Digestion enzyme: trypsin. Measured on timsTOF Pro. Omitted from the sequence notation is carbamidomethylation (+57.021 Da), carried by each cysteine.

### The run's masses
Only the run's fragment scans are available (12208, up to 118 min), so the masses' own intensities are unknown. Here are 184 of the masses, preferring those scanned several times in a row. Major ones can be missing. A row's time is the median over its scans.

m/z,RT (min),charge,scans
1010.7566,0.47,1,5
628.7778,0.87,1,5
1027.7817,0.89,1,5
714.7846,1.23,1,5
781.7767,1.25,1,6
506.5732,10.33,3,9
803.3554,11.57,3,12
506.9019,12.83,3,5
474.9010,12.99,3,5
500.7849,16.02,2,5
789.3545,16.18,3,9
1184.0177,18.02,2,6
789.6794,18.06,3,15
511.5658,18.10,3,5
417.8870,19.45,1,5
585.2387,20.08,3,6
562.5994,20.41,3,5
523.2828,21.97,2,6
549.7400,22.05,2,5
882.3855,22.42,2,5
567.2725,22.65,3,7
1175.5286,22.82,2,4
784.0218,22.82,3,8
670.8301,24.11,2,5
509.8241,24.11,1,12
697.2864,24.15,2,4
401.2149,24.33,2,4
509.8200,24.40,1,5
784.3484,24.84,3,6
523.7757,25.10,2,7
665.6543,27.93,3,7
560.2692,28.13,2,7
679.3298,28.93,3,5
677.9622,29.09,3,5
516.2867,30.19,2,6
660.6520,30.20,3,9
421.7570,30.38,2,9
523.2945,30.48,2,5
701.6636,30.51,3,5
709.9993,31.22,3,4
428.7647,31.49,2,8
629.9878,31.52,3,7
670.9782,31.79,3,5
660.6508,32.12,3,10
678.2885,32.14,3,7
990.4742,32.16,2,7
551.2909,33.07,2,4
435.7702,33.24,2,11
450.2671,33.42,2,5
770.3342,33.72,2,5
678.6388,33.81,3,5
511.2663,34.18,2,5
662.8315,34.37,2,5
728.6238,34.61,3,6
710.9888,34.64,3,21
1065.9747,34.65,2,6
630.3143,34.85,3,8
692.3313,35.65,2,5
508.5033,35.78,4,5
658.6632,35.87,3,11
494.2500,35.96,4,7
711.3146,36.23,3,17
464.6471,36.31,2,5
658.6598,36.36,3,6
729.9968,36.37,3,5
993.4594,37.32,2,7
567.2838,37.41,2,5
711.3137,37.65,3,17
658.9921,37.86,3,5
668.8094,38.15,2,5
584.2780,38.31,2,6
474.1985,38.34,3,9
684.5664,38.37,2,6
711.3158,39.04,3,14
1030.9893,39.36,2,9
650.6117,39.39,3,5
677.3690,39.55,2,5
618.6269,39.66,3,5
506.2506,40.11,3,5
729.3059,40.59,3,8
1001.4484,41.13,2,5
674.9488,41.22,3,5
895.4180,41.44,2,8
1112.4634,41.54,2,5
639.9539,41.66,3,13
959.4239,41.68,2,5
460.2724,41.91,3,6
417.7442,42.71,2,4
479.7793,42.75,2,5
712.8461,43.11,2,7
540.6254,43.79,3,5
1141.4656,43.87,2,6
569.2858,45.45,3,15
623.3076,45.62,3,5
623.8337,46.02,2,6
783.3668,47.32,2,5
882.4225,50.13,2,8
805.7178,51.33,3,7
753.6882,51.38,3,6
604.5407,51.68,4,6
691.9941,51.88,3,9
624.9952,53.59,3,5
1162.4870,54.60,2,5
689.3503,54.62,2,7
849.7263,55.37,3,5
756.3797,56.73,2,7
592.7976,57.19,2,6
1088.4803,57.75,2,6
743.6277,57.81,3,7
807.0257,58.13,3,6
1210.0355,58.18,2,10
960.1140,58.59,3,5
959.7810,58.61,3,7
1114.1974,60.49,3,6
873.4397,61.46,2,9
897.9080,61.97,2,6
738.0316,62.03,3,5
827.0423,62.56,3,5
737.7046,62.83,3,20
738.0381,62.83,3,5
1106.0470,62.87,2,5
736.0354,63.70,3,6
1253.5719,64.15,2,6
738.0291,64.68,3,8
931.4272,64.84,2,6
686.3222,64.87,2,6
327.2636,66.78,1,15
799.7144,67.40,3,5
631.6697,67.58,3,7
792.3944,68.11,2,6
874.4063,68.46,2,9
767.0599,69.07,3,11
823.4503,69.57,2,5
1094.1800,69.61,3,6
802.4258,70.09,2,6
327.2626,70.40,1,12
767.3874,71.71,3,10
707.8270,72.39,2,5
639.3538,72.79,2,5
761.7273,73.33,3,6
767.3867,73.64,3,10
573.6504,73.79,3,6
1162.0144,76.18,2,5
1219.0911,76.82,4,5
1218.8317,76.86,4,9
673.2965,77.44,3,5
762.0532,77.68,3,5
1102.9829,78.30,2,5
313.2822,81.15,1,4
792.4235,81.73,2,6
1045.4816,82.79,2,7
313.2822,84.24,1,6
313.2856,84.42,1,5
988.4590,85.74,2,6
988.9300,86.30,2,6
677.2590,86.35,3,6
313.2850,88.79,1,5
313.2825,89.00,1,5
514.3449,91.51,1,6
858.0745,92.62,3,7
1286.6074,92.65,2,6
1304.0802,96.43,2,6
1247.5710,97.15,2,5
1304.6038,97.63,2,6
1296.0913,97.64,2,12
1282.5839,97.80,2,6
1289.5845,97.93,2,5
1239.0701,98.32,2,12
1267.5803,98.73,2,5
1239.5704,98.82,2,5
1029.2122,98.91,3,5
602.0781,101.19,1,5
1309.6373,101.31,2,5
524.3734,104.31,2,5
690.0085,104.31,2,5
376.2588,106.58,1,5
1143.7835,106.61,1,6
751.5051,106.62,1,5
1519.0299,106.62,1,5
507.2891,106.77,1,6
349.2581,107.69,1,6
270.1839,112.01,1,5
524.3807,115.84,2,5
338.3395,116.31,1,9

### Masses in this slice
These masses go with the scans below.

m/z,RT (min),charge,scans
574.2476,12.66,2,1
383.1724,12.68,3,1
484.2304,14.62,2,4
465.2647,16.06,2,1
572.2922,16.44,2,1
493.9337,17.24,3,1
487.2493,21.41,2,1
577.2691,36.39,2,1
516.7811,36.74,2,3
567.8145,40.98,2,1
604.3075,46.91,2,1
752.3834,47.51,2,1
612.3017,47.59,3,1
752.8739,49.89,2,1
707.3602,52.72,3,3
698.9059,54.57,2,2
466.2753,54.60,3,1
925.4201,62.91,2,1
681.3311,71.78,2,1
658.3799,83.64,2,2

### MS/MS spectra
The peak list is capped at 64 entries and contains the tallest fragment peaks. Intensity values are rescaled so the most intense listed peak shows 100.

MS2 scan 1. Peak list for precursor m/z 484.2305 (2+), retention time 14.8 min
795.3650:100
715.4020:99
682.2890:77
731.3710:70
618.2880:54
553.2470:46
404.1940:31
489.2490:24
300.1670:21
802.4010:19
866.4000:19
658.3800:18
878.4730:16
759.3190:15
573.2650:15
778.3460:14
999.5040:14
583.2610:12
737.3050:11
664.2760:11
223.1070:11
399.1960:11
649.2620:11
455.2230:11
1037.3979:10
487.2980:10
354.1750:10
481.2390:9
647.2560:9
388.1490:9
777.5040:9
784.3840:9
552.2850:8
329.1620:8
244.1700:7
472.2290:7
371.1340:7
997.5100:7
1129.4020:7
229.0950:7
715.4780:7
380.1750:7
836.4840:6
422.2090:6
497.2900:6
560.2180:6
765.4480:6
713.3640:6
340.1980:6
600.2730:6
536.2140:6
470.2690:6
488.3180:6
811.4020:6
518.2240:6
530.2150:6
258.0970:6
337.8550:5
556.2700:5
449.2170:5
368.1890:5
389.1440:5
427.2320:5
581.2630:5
Sequence: TALEMQM[Oxidation]K
Certainty: 0.98
Marked peaks:
m/z 404.1940: y3-H2O
m/z 422.2090: y3
m/z 489.2490: y4-CH4SO
m/z 536.2140: y4-NH3
m/z 553.2470: y4
m/z 618.2880: y5-CH4SO
m/z 664.2760: y5-H2O
m/z 682.2890: y5
m/z 731.3710: y6-CH4SO
m/z 778.3460: y6-NH3
m/z 795.3650: y6
m/z 866.4000: y7

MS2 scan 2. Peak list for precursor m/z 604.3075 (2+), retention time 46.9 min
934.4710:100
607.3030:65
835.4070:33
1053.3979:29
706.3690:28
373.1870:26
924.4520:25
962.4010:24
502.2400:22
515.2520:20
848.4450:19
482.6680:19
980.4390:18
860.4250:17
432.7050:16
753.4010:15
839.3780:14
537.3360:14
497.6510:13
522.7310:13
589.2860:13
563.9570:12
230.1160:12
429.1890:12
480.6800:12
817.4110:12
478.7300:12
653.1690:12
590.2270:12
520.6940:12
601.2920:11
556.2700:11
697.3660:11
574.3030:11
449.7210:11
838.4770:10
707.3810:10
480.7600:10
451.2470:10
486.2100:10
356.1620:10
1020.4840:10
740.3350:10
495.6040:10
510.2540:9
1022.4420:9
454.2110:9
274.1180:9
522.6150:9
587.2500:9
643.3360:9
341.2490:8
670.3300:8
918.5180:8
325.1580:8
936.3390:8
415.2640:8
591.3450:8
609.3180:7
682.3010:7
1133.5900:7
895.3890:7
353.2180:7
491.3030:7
Sequence: CLVEVPAEYK
Certainty: 0.98
Marked peaks:
m/z 274.1180: b2
m/z 373.1870: b3
m/z 502.2400: b4
m/z 510.2540: y4
m/z 589.2860: y5-H2O
m/z 601.2920: b5
m/z 607.3030: y5
m/z 706.3690: y6
m/z 817.4110: y7-H2O
m/z 835.4070: y7
m/z 934.4710: y8

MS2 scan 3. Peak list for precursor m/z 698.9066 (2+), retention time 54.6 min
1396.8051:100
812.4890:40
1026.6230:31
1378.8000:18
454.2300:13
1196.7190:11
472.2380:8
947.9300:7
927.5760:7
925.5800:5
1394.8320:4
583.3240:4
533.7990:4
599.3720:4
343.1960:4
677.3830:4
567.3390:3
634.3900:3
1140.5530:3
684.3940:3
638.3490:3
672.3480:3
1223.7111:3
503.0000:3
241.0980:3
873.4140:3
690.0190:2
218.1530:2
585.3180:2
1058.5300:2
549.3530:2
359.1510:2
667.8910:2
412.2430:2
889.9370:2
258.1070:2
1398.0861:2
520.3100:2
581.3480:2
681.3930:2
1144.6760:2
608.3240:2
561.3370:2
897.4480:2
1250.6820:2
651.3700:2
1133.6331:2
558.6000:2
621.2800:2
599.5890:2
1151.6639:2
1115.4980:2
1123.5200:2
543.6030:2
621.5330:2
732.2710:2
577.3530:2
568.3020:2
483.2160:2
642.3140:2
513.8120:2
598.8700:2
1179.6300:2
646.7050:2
Sequence: EAGLTIPDRLIAK
Certainty: 0.99
Marked peaks:
m/z 218.1530: y2
m/z 258.1070: b3
m/z 343.1960: internal-AGLT
m/z 454.2300: b5-H2O
m/z 472.2380: b5
m/z 513.8120: y9++
m/z 533.7990: b10++
m/z 585.3180: b6
m/z 598.8700: y11++
m/z 634.3900: y12++
m/z 812.4890: y7
m/z 925.5800: y8
m/z 1026.6230: y9
m/z 1196.7190: y11
m/z 1250.6820: b12
m/z 1396.8051: precursor

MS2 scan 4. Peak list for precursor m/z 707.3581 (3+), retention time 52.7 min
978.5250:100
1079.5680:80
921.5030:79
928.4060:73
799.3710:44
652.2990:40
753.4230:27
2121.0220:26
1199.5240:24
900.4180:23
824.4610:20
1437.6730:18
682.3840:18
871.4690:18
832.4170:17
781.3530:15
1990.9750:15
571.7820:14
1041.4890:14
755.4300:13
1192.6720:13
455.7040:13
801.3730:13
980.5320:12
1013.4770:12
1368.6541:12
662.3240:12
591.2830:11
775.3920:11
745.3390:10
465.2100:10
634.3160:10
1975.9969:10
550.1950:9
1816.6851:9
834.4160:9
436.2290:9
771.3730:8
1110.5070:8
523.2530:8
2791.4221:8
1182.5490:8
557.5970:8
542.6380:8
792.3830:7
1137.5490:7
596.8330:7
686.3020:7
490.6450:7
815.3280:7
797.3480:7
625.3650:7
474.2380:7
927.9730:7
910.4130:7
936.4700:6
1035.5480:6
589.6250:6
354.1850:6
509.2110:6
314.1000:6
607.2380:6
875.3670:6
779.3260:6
Sequence: LHANSEFEITGPAAGHDLLK
Certainty: 0.98
Marked peaks:
m/z 436.2290: b4
m/z 455.7040: b8-H2O++
m/z 523.2530: b5
m/z 571.7820: b10++
m/z 591.2830: b11-H2O++
m/z 596.8330: y12++
m/z 625.3650: y5
m/z 652.2990: b6
m/z 682.3840: y6
m/z 753.4230: y7
m/z 771.3730: a7
m/z 781.3530: b7-H2O
m/z 799.3710: b7
m/z 824.4610: y8
m/z 834.4160: y16-NH3++
m/z 900.4180: a8
m/z 910.4130: b8-H2O
m/z 921.5030: y9
m/z 928.4060: b8
m/z 978.5250: y10
m/z 1041.4890: b9
m/z 1079.5680: y11
m/z 1182.5490: b11-NH3
m/z 1192.6720: y12

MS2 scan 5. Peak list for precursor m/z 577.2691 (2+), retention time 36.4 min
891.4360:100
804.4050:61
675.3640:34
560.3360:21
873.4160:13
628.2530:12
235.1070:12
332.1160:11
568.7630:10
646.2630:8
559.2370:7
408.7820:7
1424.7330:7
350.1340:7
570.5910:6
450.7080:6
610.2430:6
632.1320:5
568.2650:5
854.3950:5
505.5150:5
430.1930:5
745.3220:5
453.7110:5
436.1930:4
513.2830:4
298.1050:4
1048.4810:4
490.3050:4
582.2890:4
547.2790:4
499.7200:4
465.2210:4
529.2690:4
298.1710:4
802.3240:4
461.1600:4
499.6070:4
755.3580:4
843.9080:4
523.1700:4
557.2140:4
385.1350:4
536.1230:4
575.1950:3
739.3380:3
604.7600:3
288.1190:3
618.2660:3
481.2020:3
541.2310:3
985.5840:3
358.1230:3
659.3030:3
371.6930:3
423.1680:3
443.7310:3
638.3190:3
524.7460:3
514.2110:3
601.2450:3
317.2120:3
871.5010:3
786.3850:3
Sequence: unknown

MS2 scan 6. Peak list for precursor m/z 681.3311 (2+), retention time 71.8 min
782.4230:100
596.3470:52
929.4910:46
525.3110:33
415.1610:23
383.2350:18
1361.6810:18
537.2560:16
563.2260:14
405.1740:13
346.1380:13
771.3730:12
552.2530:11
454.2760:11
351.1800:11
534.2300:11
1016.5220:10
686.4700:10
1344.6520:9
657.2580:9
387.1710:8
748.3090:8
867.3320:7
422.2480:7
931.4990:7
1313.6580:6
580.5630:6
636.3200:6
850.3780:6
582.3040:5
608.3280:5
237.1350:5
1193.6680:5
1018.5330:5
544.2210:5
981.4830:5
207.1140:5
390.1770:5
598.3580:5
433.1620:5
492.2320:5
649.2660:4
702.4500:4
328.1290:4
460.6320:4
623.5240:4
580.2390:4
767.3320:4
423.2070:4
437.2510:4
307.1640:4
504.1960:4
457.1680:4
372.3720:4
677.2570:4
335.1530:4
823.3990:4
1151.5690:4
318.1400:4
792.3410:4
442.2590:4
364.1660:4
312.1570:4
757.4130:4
Sequence: [Gln->pyro-Glu]-QSFSFWAAAHVK
Certainty: 0.99
Marked peaks:
m/z 237.1350: internal-HV
m/z 318.1400: a3
m/z 328.1290: b3-H2O
m/z 346.1380: b3
m/z 383.2350: y3
m/z 405.1740: a4
m/z 415.1610: b4-H2O
m/z 433.1620: b4
m/z 437.2510: y4-NH3
m/z 454.2760: y4
m/z 525.3110: y5
m/z 580.2390: b5
m/z 582.3040: y10++
m/z 596.3470: y6
m/z 748.3090: b6-H2O
m/z 782.4230: y7
m/z 929.4910: y8
m/z 1016.5220: y9

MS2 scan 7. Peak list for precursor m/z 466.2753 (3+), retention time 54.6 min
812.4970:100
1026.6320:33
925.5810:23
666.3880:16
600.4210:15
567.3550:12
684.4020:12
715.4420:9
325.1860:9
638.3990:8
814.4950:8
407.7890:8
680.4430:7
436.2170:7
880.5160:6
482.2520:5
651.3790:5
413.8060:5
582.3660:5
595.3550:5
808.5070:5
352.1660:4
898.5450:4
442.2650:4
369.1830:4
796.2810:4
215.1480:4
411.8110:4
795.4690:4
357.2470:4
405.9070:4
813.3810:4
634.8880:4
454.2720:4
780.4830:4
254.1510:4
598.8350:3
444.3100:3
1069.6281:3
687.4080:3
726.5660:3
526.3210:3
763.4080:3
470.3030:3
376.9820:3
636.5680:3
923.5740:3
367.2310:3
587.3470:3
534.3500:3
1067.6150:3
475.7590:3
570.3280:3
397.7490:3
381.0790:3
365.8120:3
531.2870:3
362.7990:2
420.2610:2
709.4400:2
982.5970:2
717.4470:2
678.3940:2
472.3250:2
The same neutral mass as scan 3, at another charge and at about the same time. Shared peaks include that scan's y7, y8 and y9.
Sequence: EAGLTIPDRLIAK
Certainty: 0.99
Marked peaks:
m/z 397.7490: y7-H2O++
m/z 444.3100: y4
m/z 595.3550: internal-PDRLI
m/z 600.4210: y5
m/z 666.3880: internal-PDRLIA
m/z 715.4420: y6
m/z 795.4690: y7-NH3
m/z 812.4970: y7
m/z 925.5810: y8
m/z 1026.6320: y9

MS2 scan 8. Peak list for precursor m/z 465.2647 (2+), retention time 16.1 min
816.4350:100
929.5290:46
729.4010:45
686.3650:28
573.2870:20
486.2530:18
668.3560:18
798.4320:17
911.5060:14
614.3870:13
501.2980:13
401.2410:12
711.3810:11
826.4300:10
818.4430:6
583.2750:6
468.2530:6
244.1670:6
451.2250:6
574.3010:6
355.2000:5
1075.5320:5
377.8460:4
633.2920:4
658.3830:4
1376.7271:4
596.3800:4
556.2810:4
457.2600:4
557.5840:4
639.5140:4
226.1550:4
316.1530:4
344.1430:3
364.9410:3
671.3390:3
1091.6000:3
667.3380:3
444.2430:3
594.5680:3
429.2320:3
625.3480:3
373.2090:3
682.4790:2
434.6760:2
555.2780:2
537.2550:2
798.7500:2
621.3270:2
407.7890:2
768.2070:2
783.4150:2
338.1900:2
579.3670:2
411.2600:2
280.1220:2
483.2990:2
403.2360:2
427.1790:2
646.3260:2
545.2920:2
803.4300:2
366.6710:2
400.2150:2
Sequence: LSDIKEPK
Certainty: 0.99
Marked peaks:
m/z 226.1550: y2-H2O
m/z 244.1670: y2
m/z 316.1530: b3
m/z 355.2000: y3-H2O
m/z 373.2090: y3
m/z 400.2150: y7-NH3++
m/z 429.2320: b4
m/z 444.2430: internal-SDIK
m/z 483.2990: y4-H2O
m/z 486.2530: internal-DIKE
m/z 501.2980: y4
m/z 596.3800: y5-H2O
m/z 614.3870: y5
m/z 668.3560: b6-H2O
m/z 686.3650: b6
m/z 729.4010: y6
m/z 783.4150: b7
m/z 798.4320: y7-H2O
m/z 816.4350: y7
m/z 929.5290: precursor

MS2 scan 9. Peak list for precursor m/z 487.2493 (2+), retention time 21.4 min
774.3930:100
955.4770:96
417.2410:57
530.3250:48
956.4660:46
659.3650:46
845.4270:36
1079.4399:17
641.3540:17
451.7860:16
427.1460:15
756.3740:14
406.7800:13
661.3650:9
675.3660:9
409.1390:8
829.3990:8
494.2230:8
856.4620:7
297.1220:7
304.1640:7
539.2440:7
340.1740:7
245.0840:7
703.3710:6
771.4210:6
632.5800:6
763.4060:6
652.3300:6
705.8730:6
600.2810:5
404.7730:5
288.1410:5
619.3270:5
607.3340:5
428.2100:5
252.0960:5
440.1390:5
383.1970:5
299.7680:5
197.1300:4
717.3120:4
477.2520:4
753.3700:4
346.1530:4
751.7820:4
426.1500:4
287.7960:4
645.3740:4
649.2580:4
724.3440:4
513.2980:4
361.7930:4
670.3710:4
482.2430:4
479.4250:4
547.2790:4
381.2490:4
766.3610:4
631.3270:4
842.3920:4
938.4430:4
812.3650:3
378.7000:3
Sequence: QADELIER
Certainty: 0.99
Marked peaks:
m/z 417.2410: y3
m/z 427.1460: b4-NH3
m/z 513.2980: y4-NH3
m/z 530.3250: y4
m/z 539.2440: b5-H2O
m/z 641.3540: y5-H2O
m/z 652.3300: b6-H2O
m/z 659.3650: y5
m/z 756.3740: y6-H2O
m/z 774.3930: y6
m/z 845.4270: y7

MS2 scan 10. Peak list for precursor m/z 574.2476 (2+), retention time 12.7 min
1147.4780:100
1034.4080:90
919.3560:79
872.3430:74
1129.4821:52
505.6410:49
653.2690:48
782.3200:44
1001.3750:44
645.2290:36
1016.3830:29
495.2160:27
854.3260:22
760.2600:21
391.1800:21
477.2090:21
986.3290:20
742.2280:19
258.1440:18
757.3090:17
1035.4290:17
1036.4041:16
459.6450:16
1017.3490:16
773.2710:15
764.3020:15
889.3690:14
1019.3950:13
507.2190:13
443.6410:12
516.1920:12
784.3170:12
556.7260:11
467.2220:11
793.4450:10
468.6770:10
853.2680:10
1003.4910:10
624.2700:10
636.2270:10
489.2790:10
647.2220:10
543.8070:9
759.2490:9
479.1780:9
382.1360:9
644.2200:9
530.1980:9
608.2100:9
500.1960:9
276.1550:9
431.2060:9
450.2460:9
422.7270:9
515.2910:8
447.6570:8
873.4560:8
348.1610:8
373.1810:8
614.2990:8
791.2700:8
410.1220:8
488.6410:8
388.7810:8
Sequence: IDHEFDDEK
Certainty: 0.99
Marked peaks:
m/z 258.1440: y2-H2O
m/z 276.1550: y2
m/z 348.1610: b3-H2O
m/z 382.1360: internal-DHE
m/z 391.1800: y3
m/z 467.2220: a4
m/z 477.2090: b4-H2O
m/z 495.2160: b4
m/z 624.2700: b5-H2O
m/z 653.2690: y5
m/z 757.3090: b6
m/z 764.3020: y6-H2O
m/z 782.3200: y6
m/z 854.3260: b7-H2O
m/z 872.3430: b7
m/z 919.3560: y7
m/z 1001.3750: b8
m/z 1016.3830: y8-H2O
m/z 1034.4080: y8
m/z 1147.4780: precursor

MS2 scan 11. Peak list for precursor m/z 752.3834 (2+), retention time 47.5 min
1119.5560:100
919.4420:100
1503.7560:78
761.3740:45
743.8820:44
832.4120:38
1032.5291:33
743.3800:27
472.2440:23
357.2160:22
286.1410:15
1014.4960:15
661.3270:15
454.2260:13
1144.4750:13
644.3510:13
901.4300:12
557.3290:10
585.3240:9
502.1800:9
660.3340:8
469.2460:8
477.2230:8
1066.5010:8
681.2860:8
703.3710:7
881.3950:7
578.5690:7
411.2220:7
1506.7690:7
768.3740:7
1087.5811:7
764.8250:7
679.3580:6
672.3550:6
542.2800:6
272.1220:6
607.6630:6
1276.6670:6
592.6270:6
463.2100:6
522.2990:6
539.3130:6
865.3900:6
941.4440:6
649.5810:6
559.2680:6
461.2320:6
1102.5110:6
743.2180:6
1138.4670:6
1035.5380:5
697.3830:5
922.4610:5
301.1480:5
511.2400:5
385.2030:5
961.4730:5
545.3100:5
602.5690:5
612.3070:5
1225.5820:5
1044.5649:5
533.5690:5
Sequence: LDGVSISATDINGNK
Certainty: 0.99
Marked peaks:
m/z 272.1220: internal-DGV
m/z 286.1410: b3
m/z 301.1480: y3-NH3
m/z 385.2030: b4
m/z 454.2260: b5-H2O
m/z 472.2440: b5
m/z 545.3100: y5
m/z 557.3290: a6
m/z 585.3240: b6
m/z 660.3340: y6
m/z 672.3550: b7
m/z 743.3800: b8
m/z 743.8820: precursor-NH3++
m/z 761.3740: y7
m/z 832.4120: y8
m/z 901.4300: y9-H2O
m/z 919.4420: y9
m/z 941.4440: b10-H2O
m/z 1032.5291: y10
m/z 1119.5560: y11
m/z 1225.5820: b13-H2O
m/z 1503.7560: precursor

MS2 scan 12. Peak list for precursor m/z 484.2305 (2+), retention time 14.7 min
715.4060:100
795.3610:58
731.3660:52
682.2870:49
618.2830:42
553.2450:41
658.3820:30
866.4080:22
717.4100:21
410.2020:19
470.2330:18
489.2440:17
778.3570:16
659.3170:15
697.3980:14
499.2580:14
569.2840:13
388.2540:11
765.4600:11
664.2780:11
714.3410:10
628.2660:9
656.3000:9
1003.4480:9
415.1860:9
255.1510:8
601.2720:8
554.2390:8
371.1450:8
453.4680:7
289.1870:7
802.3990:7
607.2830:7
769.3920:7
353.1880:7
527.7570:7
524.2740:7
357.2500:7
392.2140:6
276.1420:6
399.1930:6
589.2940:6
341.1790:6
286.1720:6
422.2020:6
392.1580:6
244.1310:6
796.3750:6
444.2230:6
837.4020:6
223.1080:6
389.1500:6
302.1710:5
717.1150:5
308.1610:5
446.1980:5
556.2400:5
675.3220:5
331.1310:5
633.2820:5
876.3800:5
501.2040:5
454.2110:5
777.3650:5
The same precursor as scan 1 and at about the same time. Recurring here: scan 1's y3, y4, y5, y6 and y7.
Sequence: TALEMQM[Oxidation]K
Certainty: 0.95
Marked peaks:
m/z 286.1720: b3
m/z 422.2020: y3
m/z 489.2440: y4-CH4SO
m/z 553.2450: y4
m/z 618.2830: y5-CH4SO
m/z 656.3000: b6-H2O
m/z 664.2780: y5-H2O
m/z 682.2870: y5
m/z 731.3660: y6-CH4SO
m/z 777.3650: y6-H2O
m/z 778.3570: y6-NH3
m/z 795.3610: y6
m/z 866.4080: y7
Probable second peptide in the scan: SYGGNVVAAK, charge 2, m/z 483.25; its peaks: y3 289.1870, y4 388.2540, y7 658.3820, y8 715.4060

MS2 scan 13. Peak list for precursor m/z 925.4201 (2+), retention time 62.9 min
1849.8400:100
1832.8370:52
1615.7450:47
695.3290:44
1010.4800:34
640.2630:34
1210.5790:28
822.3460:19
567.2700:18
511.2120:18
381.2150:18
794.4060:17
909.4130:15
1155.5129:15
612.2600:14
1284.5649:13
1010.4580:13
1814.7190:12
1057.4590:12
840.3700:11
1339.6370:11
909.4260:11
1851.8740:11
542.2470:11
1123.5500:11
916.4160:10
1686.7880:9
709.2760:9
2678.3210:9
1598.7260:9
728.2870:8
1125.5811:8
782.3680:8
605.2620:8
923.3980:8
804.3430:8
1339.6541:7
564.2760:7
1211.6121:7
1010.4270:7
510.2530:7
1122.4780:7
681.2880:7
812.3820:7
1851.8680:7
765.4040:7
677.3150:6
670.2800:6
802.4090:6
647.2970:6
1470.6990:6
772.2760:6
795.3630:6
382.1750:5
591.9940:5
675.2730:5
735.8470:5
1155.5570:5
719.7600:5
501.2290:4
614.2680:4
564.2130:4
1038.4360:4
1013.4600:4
Sequence: YAFEESLTDVQGEYAK
Certainty: 0.99
Marked peaks:
m/z 381.2150: y3
m/z 382.1750: b3
m/z 510.2530: y4
m/z 511.2120: b4
m/z 567.2700: y5
m/z 612.2600: a5
m/z 640.2630: b5
m/z 677.3150: y6-H2O
m/z 695.3290: y6
m/z 709.2760: b6-H2O
m/z 794.4060: y7
m/z 812.3820: a7
m/z 822.3460: b7-H2O
m/z 840.3700: b7
m/z 909.4260: y8
m/z 916.4160: precursor-H2O++
m/z 923.3980: b8-H2O
m/z 1010.4800: y9
m/z 1038.4360: b9-H2O
m/z 1123.5500: y10
m/z 1155.5129: b10
m/z 1210.5790: y11
m/z 1339.6370: y12
m/z 1598.7260: y14-NH3
m/z 1615.7450: y14
m/z 1686.7880: y15
m/z 1849.8400: precursor

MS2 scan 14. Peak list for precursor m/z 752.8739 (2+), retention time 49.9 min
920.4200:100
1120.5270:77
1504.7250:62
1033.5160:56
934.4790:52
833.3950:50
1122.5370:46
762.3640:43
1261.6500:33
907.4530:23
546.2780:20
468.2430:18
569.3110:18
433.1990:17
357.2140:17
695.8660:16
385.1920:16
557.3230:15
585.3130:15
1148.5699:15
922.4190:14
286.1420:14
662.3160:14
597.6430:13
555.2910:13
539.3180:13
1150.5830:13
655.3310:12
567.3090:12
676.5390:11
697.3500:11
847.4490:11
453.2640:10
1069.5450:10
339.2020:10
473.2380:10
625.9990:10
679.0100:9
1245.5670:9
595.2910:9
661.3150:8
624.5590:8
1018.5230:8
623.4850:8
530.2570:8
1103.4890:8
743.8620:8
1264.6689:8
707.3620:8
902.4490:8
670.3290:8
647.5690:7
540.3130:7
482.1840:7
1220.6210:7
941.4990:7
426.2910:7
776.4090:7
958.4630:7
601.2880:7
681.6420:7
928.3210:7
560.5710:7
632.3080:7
Relative to scan 11, this peptide measures about 0.98 Da heavier. Shared peaks include scan 11's b3 and b6. Moved by the same mass: that scan's y5 to 546.2780, y6 to 661.3150, y7 to 762.3640, y8 to 833.3950, y9 to 920.4200.
Sequence: LDGVSISATDIN[Deamidated]GNK
Certainty: 0.75
Could also be: LDGVSISATDINGN[Deamidated]K 0.20
Positional isomers that this scan does not fully resolve.
Marked peaks (top candidate):
m/z 286.1420: b3
m/z 433.1990: y4
m/z 546.2780: y5
m/z 557.3230: a6
m/z 567.3090: b6-H2O
m/z 585.3130: b6
m/z 661.3150: y6
m/z 743.8620: precursor-H2O++
m/z 762.3640: y7
m/z 833.3950: y8
m/z 920.4200: y9
m/z 1033.5160: y10
m/z 1120.5270: y11

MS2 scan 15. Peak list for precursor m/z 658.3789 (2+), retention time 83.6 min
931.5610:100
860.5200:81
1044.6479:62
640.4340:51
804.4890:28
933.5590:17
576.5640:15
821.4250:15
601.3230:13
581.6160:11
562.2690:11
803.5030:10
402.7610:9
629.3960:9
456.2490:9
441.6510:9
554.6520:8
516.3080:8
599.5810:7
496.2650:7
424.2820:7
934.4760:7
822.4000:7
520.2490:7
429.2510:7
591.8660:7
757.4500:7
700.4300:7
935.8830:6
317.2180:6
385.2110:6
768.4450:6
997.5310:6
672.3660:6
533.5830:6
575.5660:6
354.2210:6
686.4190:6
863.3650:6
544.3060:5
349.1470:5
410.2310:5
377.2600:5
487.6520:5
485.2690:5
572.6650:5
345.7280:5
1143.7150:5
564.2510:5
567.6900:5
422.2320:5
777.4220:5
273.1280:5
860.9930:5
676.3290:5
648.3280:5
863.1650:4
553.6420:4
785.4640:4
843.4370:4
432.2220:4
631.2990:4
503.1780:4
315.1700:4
Sequence: N[Deamidated]GVIAGYPLIGLK
Certainty: 0.95
Marked peaks:
m/z 317.2180: y3
m/z 385.2110: b4
m/z 456.2490: b5
m/z 640.4340: y6
m/z 676.3290: b7
m/z 803.5030: y7
m/z 860.5200: y8
m/z 931.5610: y9
m/z 1044.6479: y10
m/z 1143.7150: y11

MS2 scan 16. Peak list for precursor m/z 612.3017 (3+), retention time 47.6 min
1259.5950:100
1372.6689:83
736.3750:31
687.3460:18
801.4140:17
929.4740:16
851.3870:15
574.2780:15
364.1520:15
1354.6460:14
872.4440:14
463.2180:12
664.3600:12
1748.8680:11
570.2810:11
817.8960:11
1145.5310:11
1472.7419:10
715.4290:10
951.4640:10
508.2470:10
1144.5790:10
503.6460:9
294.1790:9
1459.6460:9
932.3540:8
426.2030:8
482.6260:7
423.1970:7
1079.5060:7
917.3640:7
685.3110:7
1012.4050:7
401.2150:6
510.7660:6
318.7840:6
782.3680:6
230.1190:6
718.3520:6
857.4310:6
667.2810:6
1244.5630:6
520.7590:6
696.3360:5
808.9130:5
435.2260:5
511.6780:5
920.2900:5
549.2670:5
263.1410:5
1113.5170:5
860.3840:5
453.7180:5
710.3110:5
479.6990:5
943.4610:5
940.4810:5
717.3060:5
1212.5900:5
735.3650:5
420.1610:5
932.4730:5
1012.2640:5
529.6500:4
Sequence: AEYVIDSQGAHAAVEFK
Certainty: 0.99
Marked peaks:
m/z 294.1790: y2
m/z 364.1520: b3
m/z 401.2150: y7++
m/z 463.2180: b4
m/z 520.7590: y10-NH3++
m/z 664.3600: y6
m/z 736.3750: y14++
m/z 801.4140: y7
m/z 808.9130: y15-H2O++
m/z 817.8960: y15++
m/z 872.4440: y8
m/z 929.4740: y9
m/z 1144.5790: y11
m/z 1259.5950: y12
m/z 1354.6460: y13-H2O
m/z 1372.6689: y13

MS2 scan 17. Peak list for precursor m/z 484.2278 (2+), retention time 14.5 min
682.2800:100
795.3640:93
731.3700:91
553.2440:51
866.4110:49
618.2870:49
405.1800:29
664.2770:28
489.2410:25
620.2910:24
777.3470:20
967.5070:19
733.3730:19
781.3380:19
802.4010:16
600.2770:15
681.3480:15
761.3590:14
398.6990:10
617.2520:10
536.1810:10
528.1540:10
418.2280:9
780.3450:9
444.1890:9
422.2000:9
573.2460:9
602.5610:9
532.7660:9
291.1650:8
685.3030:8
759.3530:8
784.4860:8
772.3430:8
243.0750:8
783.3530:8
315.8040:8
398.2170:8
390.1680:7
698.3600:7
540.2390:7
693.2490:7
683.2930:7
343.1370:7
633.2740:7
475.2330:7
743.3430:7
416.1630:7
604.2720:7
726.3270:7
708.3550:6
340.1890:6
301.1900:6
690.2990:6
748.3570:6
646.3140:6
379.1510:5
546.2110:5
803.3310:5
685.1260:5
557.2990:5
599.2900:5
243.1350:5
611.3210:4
The same precursor as scan 1 and at about the same time. The peaks in common include that scan's y3, y4, y5, y6 and y7.
Sequence: TALEMQM[Oxidation]K
Certainty: 0.98
Marked peaks:
m/z 405.1800: y3-NH3
m/z 422.2000: y3
m/z 475.2330: precursor-H2O++
m/z 489.2410: y4-CH4SO
m/z 536.1810: internal-EMQM[Oxidation]
m/z 553.2440: y4
m/z 618.2870: y5-CH4SO
m/z 664.2770: y5-H2O
m/z 682.2800: y5
m/z 731.3700: y6-CH4SO
m/z 777.3470: y6-H2O
m/z 795.3640: y6
m/z 802.4010: y7-CH4SO
m/z 803.3310: b7-H2O
m/z 866.4110: y7

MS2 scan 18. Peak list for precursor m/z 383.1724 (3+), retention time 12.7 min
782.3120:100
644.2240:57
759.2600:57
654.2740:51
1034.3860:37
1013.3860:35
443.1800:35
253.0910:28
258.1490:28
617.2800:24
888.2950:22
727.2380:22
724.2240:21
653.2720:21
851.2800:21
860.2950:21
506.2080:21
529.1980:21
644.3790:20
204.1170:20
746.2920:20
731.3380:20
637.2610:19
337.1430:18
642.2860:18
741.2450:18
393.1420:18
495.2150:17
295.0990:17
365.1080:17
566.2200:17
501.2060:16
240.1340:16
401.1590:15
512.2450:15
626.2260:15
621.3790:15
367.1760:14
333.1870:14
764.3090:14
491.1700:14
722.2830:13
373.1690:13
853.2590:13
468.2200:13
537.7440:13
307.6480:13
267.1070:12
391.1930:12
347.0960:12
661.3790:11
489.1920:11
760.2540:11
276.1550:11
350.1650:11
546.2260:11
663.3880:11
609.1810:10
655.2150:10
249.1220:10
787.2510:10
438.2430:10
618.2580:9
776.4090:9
Same neutral mass as scan 10, in a different charge state and at about the same time. The peaks in common include scan 10's b4, y2, y5, y6 and y8.
Sequence: IDHEFDDEK
Certainty: 0.90
Marked peaks:
m/z 258.1490: y2-H2O
m/z 276.1550: y2
m/z 373.1690: y3-H2O
m/z 489.1920: y4-NH3
m/z 495.2150: b4
m/z 501.2060: b8++
m/z 506.2080: y4
m/z 529.1980: internal-DHEF
m/z 642.2860: b5
m/z 653.2720: y5
m/z 764.3090: y6-H2O
m/z 782.3120: y6
m/z 1034.3860: y8

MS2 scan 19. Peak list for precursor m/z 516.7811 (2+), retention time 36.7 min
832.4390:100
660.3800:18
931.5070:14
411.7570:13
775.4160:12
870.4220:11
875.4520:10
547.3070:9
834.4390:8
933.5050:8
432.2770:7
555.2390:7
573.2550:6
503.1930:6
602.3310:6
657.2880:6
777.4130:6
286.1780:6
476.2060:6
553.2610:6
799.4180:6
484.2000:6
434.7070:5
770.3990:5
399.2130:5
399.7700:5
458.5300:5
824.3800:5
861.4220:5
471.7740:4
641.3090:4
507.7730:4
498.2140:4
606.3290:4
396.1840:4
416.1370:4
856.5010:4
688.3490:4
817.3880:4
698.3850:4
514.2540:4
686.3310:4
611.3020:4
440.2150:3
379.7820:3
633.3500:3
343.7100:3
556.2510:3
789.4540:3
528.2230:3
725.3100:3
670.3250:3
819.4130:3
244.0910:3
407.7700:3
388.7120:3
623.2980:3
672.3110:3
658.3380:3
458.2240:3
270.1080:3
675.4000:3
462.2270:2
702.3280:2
Sequence: TVGN[Deamidated]IDTALK
Certainty: 0.99
Marked peaks:
m/z 432.2770: y4
m/z 507.7730: precursor-H2O++
m/z 547.3070: y5
m/z 702.3280: b7
m/z 775.4160: y7
m/z 832.4390: y8
m/z 931.5070: y9

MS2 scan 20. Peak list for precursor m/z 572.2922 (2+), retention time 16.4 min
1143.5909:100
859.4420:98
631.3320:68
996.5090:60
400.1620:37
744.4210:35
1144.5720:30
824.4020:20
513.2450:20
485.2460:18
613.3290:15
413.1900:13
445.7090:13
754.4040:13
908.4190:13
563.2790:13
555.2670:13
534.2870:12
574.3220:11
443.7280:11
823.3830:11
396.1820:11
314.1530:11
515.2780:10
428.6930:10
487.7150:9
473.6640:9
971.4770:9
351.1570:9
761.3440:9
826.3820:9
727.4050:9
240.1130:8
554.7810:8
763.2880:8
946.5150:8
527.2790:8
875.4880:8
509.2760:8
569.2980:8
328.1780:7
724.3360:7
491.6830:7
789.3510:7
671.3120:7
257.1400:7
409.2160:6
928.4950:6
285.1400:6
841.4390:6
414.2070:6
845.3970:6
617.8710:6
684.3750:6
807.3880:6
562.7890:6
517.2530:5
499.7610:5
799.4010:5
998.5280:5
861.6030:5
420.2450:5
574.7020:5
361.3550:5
Sequence: FHDIPNTTAK
Certainty: 0.99
Marked peaks:
m/z 257.1400: a2
m/z 285.1400: b2
m/z 400.1620: b3
m/z 413.1900: b7++
m/z 420.2450: y4
m/z 485.2460: a4
m/z 513.2450: b4
m/z 517.2530: y5-NH3
m/z 534.2870: y5
m/z 563.2790: precursor-H2O++
m/z 613.3290: y6-H2O
m/z 631.3320: y6
m/z 724.3360: b6
m/z 727.4050: y7-NH3
m/z 744.4210: y7
m/z 807.3880: b7-H2O
m/z 841.4390: y8-H2O
m/z 859.4420: y8
m/z 908.4190: b8-H2O
m/z 996.5090: y9

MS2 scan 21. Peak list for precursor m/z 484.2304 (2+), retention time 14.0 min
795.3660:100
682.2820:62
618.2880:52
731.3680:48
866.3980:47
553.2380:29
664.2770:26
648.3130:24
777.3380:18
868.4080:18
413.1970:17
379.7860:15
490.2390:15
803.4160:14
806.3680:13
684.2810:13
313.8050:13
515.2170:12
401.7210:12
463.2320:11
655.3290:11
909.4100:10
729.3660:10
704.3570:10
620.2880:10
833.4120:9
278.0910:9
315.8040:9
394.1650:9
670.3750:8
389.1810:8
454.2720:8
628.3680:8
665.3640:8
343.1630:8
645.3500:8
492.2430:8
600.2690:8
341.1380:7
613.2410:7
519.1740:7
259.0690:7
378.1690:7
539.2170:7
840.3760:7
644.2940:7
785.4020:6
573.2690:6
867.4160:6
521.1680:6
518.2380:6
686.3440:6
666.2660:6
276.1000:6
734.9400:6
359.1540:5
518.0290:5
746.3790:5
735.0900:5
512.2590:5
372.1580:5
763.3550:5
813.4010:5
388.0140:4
The same precursor as scan 1. A modification may sit on another residue here, which would move the fragments between the two sites. Shared peaks include that scan's y4, y5, y6 and y7.
Sequence: TALEM[Oxidation]QMK
Certainty: 0.60
Could also be: TALEMQM[Oxidation]K 0.35
Positional isomers that this scan does not fully resolve.
Marked peaks (top candidate):
m/z 389.1810: y3-NH3
m/z 553.2380: y4
m/z 618.2880: y5-CH4SO
m/z 664.2770: y5-H2O
m/z 682.2820: y5
m/z 795.3660: y6
m/z 866.3980: y7

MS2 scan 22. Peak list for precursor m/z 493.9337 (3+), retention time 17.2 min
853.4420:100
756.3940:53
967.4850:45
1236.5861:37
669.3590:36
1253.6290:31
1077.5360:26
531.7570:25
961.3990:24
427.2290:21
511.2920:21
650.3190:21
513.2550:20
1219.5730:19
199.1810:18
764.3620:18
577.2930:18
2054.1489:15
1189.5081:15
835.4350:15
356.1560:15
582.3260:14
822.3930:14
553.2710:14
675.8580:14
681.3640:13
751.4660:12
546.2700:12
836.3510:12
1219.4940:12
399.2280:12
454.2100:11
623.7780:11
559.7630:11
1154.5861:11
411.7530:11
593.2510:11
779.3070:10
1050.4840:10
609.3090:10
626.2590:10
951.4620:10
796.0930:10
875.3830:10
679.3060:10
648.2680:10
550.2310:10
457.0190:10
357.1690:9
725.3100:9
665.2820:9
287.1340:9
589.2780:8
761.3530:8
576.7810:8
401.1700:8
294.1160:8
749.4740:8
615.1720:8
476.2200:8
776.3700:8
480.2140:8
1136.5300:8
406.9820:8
Sequence: LITGQNPSSAHAVGK
Certainty: 0.99
Marked peaks:
m/z 199.1810: a2
m/z 287.1340: internal-TGQ
m/z 401.1700: internal-TGQN
m/z 427.2290: y9++
m/z 480.2140: internal-PSSAH
m/z 511.2920: y5
m/z 576.7810: y12++
m/z 582.3260: y6
m/z 669.3590: y7
m/z 756.3940: y8
m/z 835.4350: y9-H2O
m/z 853.4420: y9
m/z 951.4620: b10-H2O
m/z 967.4850: y10
m/z 1077.5360: y11-H2O
m/z 1236.5861: y13-NH3
m/z 1253.6290: y13

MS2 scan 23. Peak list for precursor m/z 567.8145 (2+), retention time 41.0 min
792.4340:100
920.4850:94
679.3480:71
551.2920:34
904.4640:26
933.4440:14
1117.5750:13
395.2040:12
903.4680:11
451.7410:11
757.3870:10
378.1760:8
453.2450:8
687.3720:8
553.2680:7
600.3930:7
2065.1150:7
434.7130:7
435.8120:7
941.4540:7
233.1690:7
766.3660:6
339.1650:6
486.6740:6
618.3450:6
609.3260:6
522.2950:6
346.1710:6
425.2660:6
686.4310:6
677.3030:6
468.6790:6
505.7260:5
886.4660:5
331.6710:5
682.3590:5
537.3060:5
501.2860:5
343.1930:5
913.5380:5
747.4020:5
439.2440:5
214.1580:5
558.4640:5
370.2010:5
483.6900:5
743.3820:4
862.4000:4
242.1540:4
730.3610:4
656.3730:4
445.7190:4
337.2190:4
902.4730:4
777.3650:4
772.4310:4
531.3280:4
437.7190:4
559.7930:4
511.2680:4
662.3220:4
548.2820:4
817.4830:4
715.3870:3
Sequence: TLQLQGVGYR
Certainty: 0.99
Marked peaks:
m/z 331.6710: y6-NH3++
m/z 343.1930: b3
m/z 378.1760: y3-NH3
m/z 395.2040: y3
m/z 551.2920: y5
m/z 662.3220: y6-NH3
m/z 679.3480: y6
m/z 792.4340: y7
m/z 903.4680: y8-NH3
m/z 920.4850: y8

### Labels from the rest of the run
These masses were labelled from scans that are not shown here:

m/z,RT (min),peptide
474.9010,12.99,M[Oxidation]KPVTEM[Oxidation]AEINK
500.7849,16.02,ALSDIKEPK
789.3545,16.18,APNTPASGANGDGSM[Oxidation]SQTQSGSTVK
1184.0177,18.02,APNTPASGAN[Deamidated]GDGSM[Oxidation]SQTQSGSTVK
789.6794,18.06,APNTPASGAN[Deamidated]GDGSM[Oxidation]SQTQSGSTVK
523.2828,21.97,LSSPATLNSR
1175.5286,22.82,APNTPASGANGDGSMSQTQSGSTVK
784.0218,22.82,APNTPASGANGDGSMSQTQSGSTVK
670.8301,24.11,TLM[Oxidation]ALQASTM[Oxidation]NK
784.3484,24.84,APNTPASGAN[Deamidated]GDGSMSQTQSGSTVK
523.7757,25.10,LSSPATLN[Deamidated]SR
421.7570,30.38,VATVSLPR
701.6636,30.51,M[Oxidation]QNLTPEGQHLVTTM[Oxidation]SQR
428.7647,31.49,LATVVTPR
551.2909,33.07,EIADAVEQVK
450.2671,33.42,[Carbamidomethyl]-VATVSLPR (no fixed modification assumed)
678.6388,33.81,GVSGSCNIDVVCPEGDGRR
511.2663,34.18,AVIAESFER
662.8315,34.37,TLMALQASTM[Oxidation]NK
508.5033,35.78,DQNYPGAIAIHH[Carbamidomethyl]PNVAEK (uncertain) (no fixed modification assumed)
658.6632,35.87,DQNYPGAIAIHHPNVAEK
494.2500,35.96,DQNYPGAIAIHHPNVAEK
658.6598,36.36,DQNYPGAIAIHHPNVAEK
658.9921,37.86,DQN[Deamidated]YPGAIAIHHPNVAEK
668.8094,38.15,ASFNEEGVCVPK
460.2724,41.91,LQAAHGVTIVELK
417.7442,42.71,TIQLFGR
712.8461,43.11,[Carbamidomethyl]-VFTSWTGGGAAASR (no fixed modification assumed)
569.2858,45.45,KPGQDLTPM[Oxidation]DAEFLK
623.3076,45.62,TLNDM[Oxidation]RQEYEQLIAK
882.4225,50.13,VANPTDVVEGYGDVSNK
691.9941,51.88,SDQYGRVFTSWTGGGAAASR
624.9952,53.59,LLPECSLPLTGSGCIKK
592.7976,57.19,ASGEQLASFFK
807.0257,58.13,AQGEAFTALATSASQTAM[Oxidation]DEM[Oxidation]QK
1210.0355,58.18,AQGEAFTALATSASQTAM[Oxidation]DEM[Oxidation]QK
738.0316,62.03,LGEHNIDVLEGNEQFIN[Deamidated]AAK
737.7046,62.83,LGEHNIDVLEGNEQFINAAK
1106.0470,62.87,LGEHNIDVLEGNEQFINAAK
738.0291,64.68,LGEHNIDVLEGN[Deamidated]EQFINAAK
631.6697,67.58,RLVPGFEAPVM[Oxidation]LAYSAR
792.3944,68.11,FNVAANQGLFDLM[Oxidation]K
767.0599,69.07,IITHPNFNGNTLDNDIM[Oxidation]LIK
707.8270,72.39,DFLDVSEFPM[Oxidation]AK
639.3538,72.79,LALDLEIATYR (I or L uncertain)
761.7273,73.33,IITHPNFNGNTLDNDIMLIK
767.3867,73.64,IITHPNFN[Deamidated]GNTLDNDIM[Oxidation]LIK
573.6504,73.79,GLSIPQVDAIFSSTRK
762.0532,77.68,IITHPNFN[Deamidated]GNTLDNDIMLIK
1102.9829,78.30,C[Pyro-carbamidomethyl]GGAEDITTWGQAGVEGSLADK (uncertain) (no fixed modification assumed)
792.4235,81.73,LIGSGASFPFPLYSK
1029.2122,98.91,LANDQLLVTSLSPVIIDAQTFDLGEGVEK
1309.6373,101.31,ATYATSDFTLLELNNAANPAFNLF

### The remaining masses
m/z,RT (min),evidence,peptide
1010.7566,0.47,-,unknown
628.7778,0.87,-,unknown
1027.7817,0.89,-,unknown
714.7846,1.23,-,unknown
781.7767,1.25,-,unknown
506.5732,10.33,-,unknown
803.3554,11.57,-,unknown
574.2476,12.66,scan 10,IDHEFDDEK
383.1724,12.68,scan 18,IDHEFDDEK
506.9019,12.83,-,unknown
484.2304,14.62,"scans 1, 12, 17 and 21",TALEMQM[Oxidation]K
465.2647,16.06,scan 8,LSDIKEPK
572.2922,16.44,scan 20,FHDIPNTTAK
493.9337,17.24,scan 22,LITGQNPSSAHAVGK
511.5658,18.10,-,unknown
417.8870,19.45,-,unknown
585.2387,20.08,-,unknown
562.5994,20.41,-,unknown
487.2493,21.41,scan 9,QADELIER
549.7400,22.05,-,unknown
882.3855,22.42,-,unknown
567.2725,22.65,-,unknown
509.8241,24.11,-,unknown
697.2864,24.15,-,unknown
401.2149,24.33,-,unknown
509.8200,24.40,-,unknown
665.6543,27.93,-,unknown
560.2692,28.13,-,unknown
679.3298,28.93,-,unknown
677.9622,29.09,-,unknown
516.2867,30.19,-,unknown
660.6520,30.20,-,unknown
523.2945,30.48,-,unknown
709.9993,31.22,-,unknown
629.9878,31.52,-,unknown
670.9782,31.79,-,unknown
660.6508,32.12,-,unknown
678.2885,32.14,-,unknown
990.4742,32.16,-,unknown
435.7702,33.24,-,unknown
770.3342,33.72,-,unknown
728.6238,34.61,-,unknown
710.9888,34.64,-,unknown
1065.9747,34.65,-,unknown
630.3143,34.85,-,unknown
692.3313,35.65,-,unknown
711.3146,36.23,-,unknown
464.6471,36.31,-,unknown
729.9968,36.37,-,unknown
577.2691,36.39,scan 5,unknown
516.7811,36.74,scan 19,TVGN[Deamidated]IDTALK
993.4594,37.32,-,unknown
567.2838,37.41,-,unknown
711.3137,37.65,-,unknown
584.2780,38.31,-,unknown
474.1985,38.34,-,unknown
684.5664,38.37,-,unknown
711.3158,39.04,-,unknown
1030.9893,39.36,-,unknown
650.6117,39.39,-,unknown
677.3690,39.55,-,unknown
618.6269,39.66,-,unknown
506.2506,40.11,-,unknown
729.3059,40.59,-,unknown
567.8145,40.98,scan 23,TLQLQGVGYR
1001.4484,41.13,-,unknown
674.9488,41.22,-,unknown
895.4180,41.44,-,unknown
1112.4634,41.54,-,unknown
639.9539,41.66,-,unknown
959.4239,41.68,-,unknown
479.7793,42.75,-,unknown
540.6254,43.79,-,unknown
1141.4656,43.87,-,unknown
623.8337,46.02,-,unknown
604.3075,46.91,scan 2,CLVEVPAEYK
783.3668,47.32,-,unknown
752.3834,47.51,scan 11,LDGVSISATDINGNK
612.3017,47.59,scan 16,AEYVIDSQGAHAAVEFK
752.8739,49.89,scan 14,LDGVSISATDIN[Deamidated]GNK (site uncertain)
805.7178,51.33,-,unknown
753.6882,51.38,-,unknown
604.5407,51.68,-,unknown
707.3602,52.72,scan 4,LHANSEFEITGPAAGHDLLK
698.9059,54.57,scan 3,EAGLTIPDRLIAK
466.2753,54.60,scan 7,EAGLTIPDRLIAK
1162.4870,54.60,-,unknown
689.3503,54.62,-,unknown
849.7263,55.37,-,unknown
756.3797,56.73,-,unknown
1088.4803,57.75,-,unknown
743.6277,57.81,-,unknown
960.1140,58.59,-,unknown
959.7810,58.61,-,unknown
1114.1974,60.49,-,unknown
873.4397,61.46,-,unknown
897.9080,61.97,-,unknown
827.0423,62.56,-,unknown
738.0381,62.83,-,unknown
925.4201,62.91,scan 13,YAFEESLTDVQGEYAK
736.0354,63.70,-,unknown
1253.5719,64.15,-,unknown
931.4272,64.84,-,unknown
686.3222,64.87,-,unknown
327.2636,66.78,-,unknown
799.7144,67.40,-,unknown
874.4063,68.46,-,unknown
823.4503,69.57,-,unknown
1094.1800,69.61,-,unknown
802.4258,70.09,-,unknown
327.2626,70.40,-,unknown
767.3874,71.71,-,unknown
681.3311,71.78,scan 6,[Gln->pyro-Glu]-QSFSFWAAAHVK
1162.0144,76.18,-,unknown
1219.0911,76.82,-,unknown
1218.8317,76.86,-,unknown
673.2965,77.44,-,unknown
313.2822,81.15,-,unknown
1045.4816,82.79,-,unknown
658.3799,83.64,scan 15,N[Deamidated]GVIAGYPLIGLK
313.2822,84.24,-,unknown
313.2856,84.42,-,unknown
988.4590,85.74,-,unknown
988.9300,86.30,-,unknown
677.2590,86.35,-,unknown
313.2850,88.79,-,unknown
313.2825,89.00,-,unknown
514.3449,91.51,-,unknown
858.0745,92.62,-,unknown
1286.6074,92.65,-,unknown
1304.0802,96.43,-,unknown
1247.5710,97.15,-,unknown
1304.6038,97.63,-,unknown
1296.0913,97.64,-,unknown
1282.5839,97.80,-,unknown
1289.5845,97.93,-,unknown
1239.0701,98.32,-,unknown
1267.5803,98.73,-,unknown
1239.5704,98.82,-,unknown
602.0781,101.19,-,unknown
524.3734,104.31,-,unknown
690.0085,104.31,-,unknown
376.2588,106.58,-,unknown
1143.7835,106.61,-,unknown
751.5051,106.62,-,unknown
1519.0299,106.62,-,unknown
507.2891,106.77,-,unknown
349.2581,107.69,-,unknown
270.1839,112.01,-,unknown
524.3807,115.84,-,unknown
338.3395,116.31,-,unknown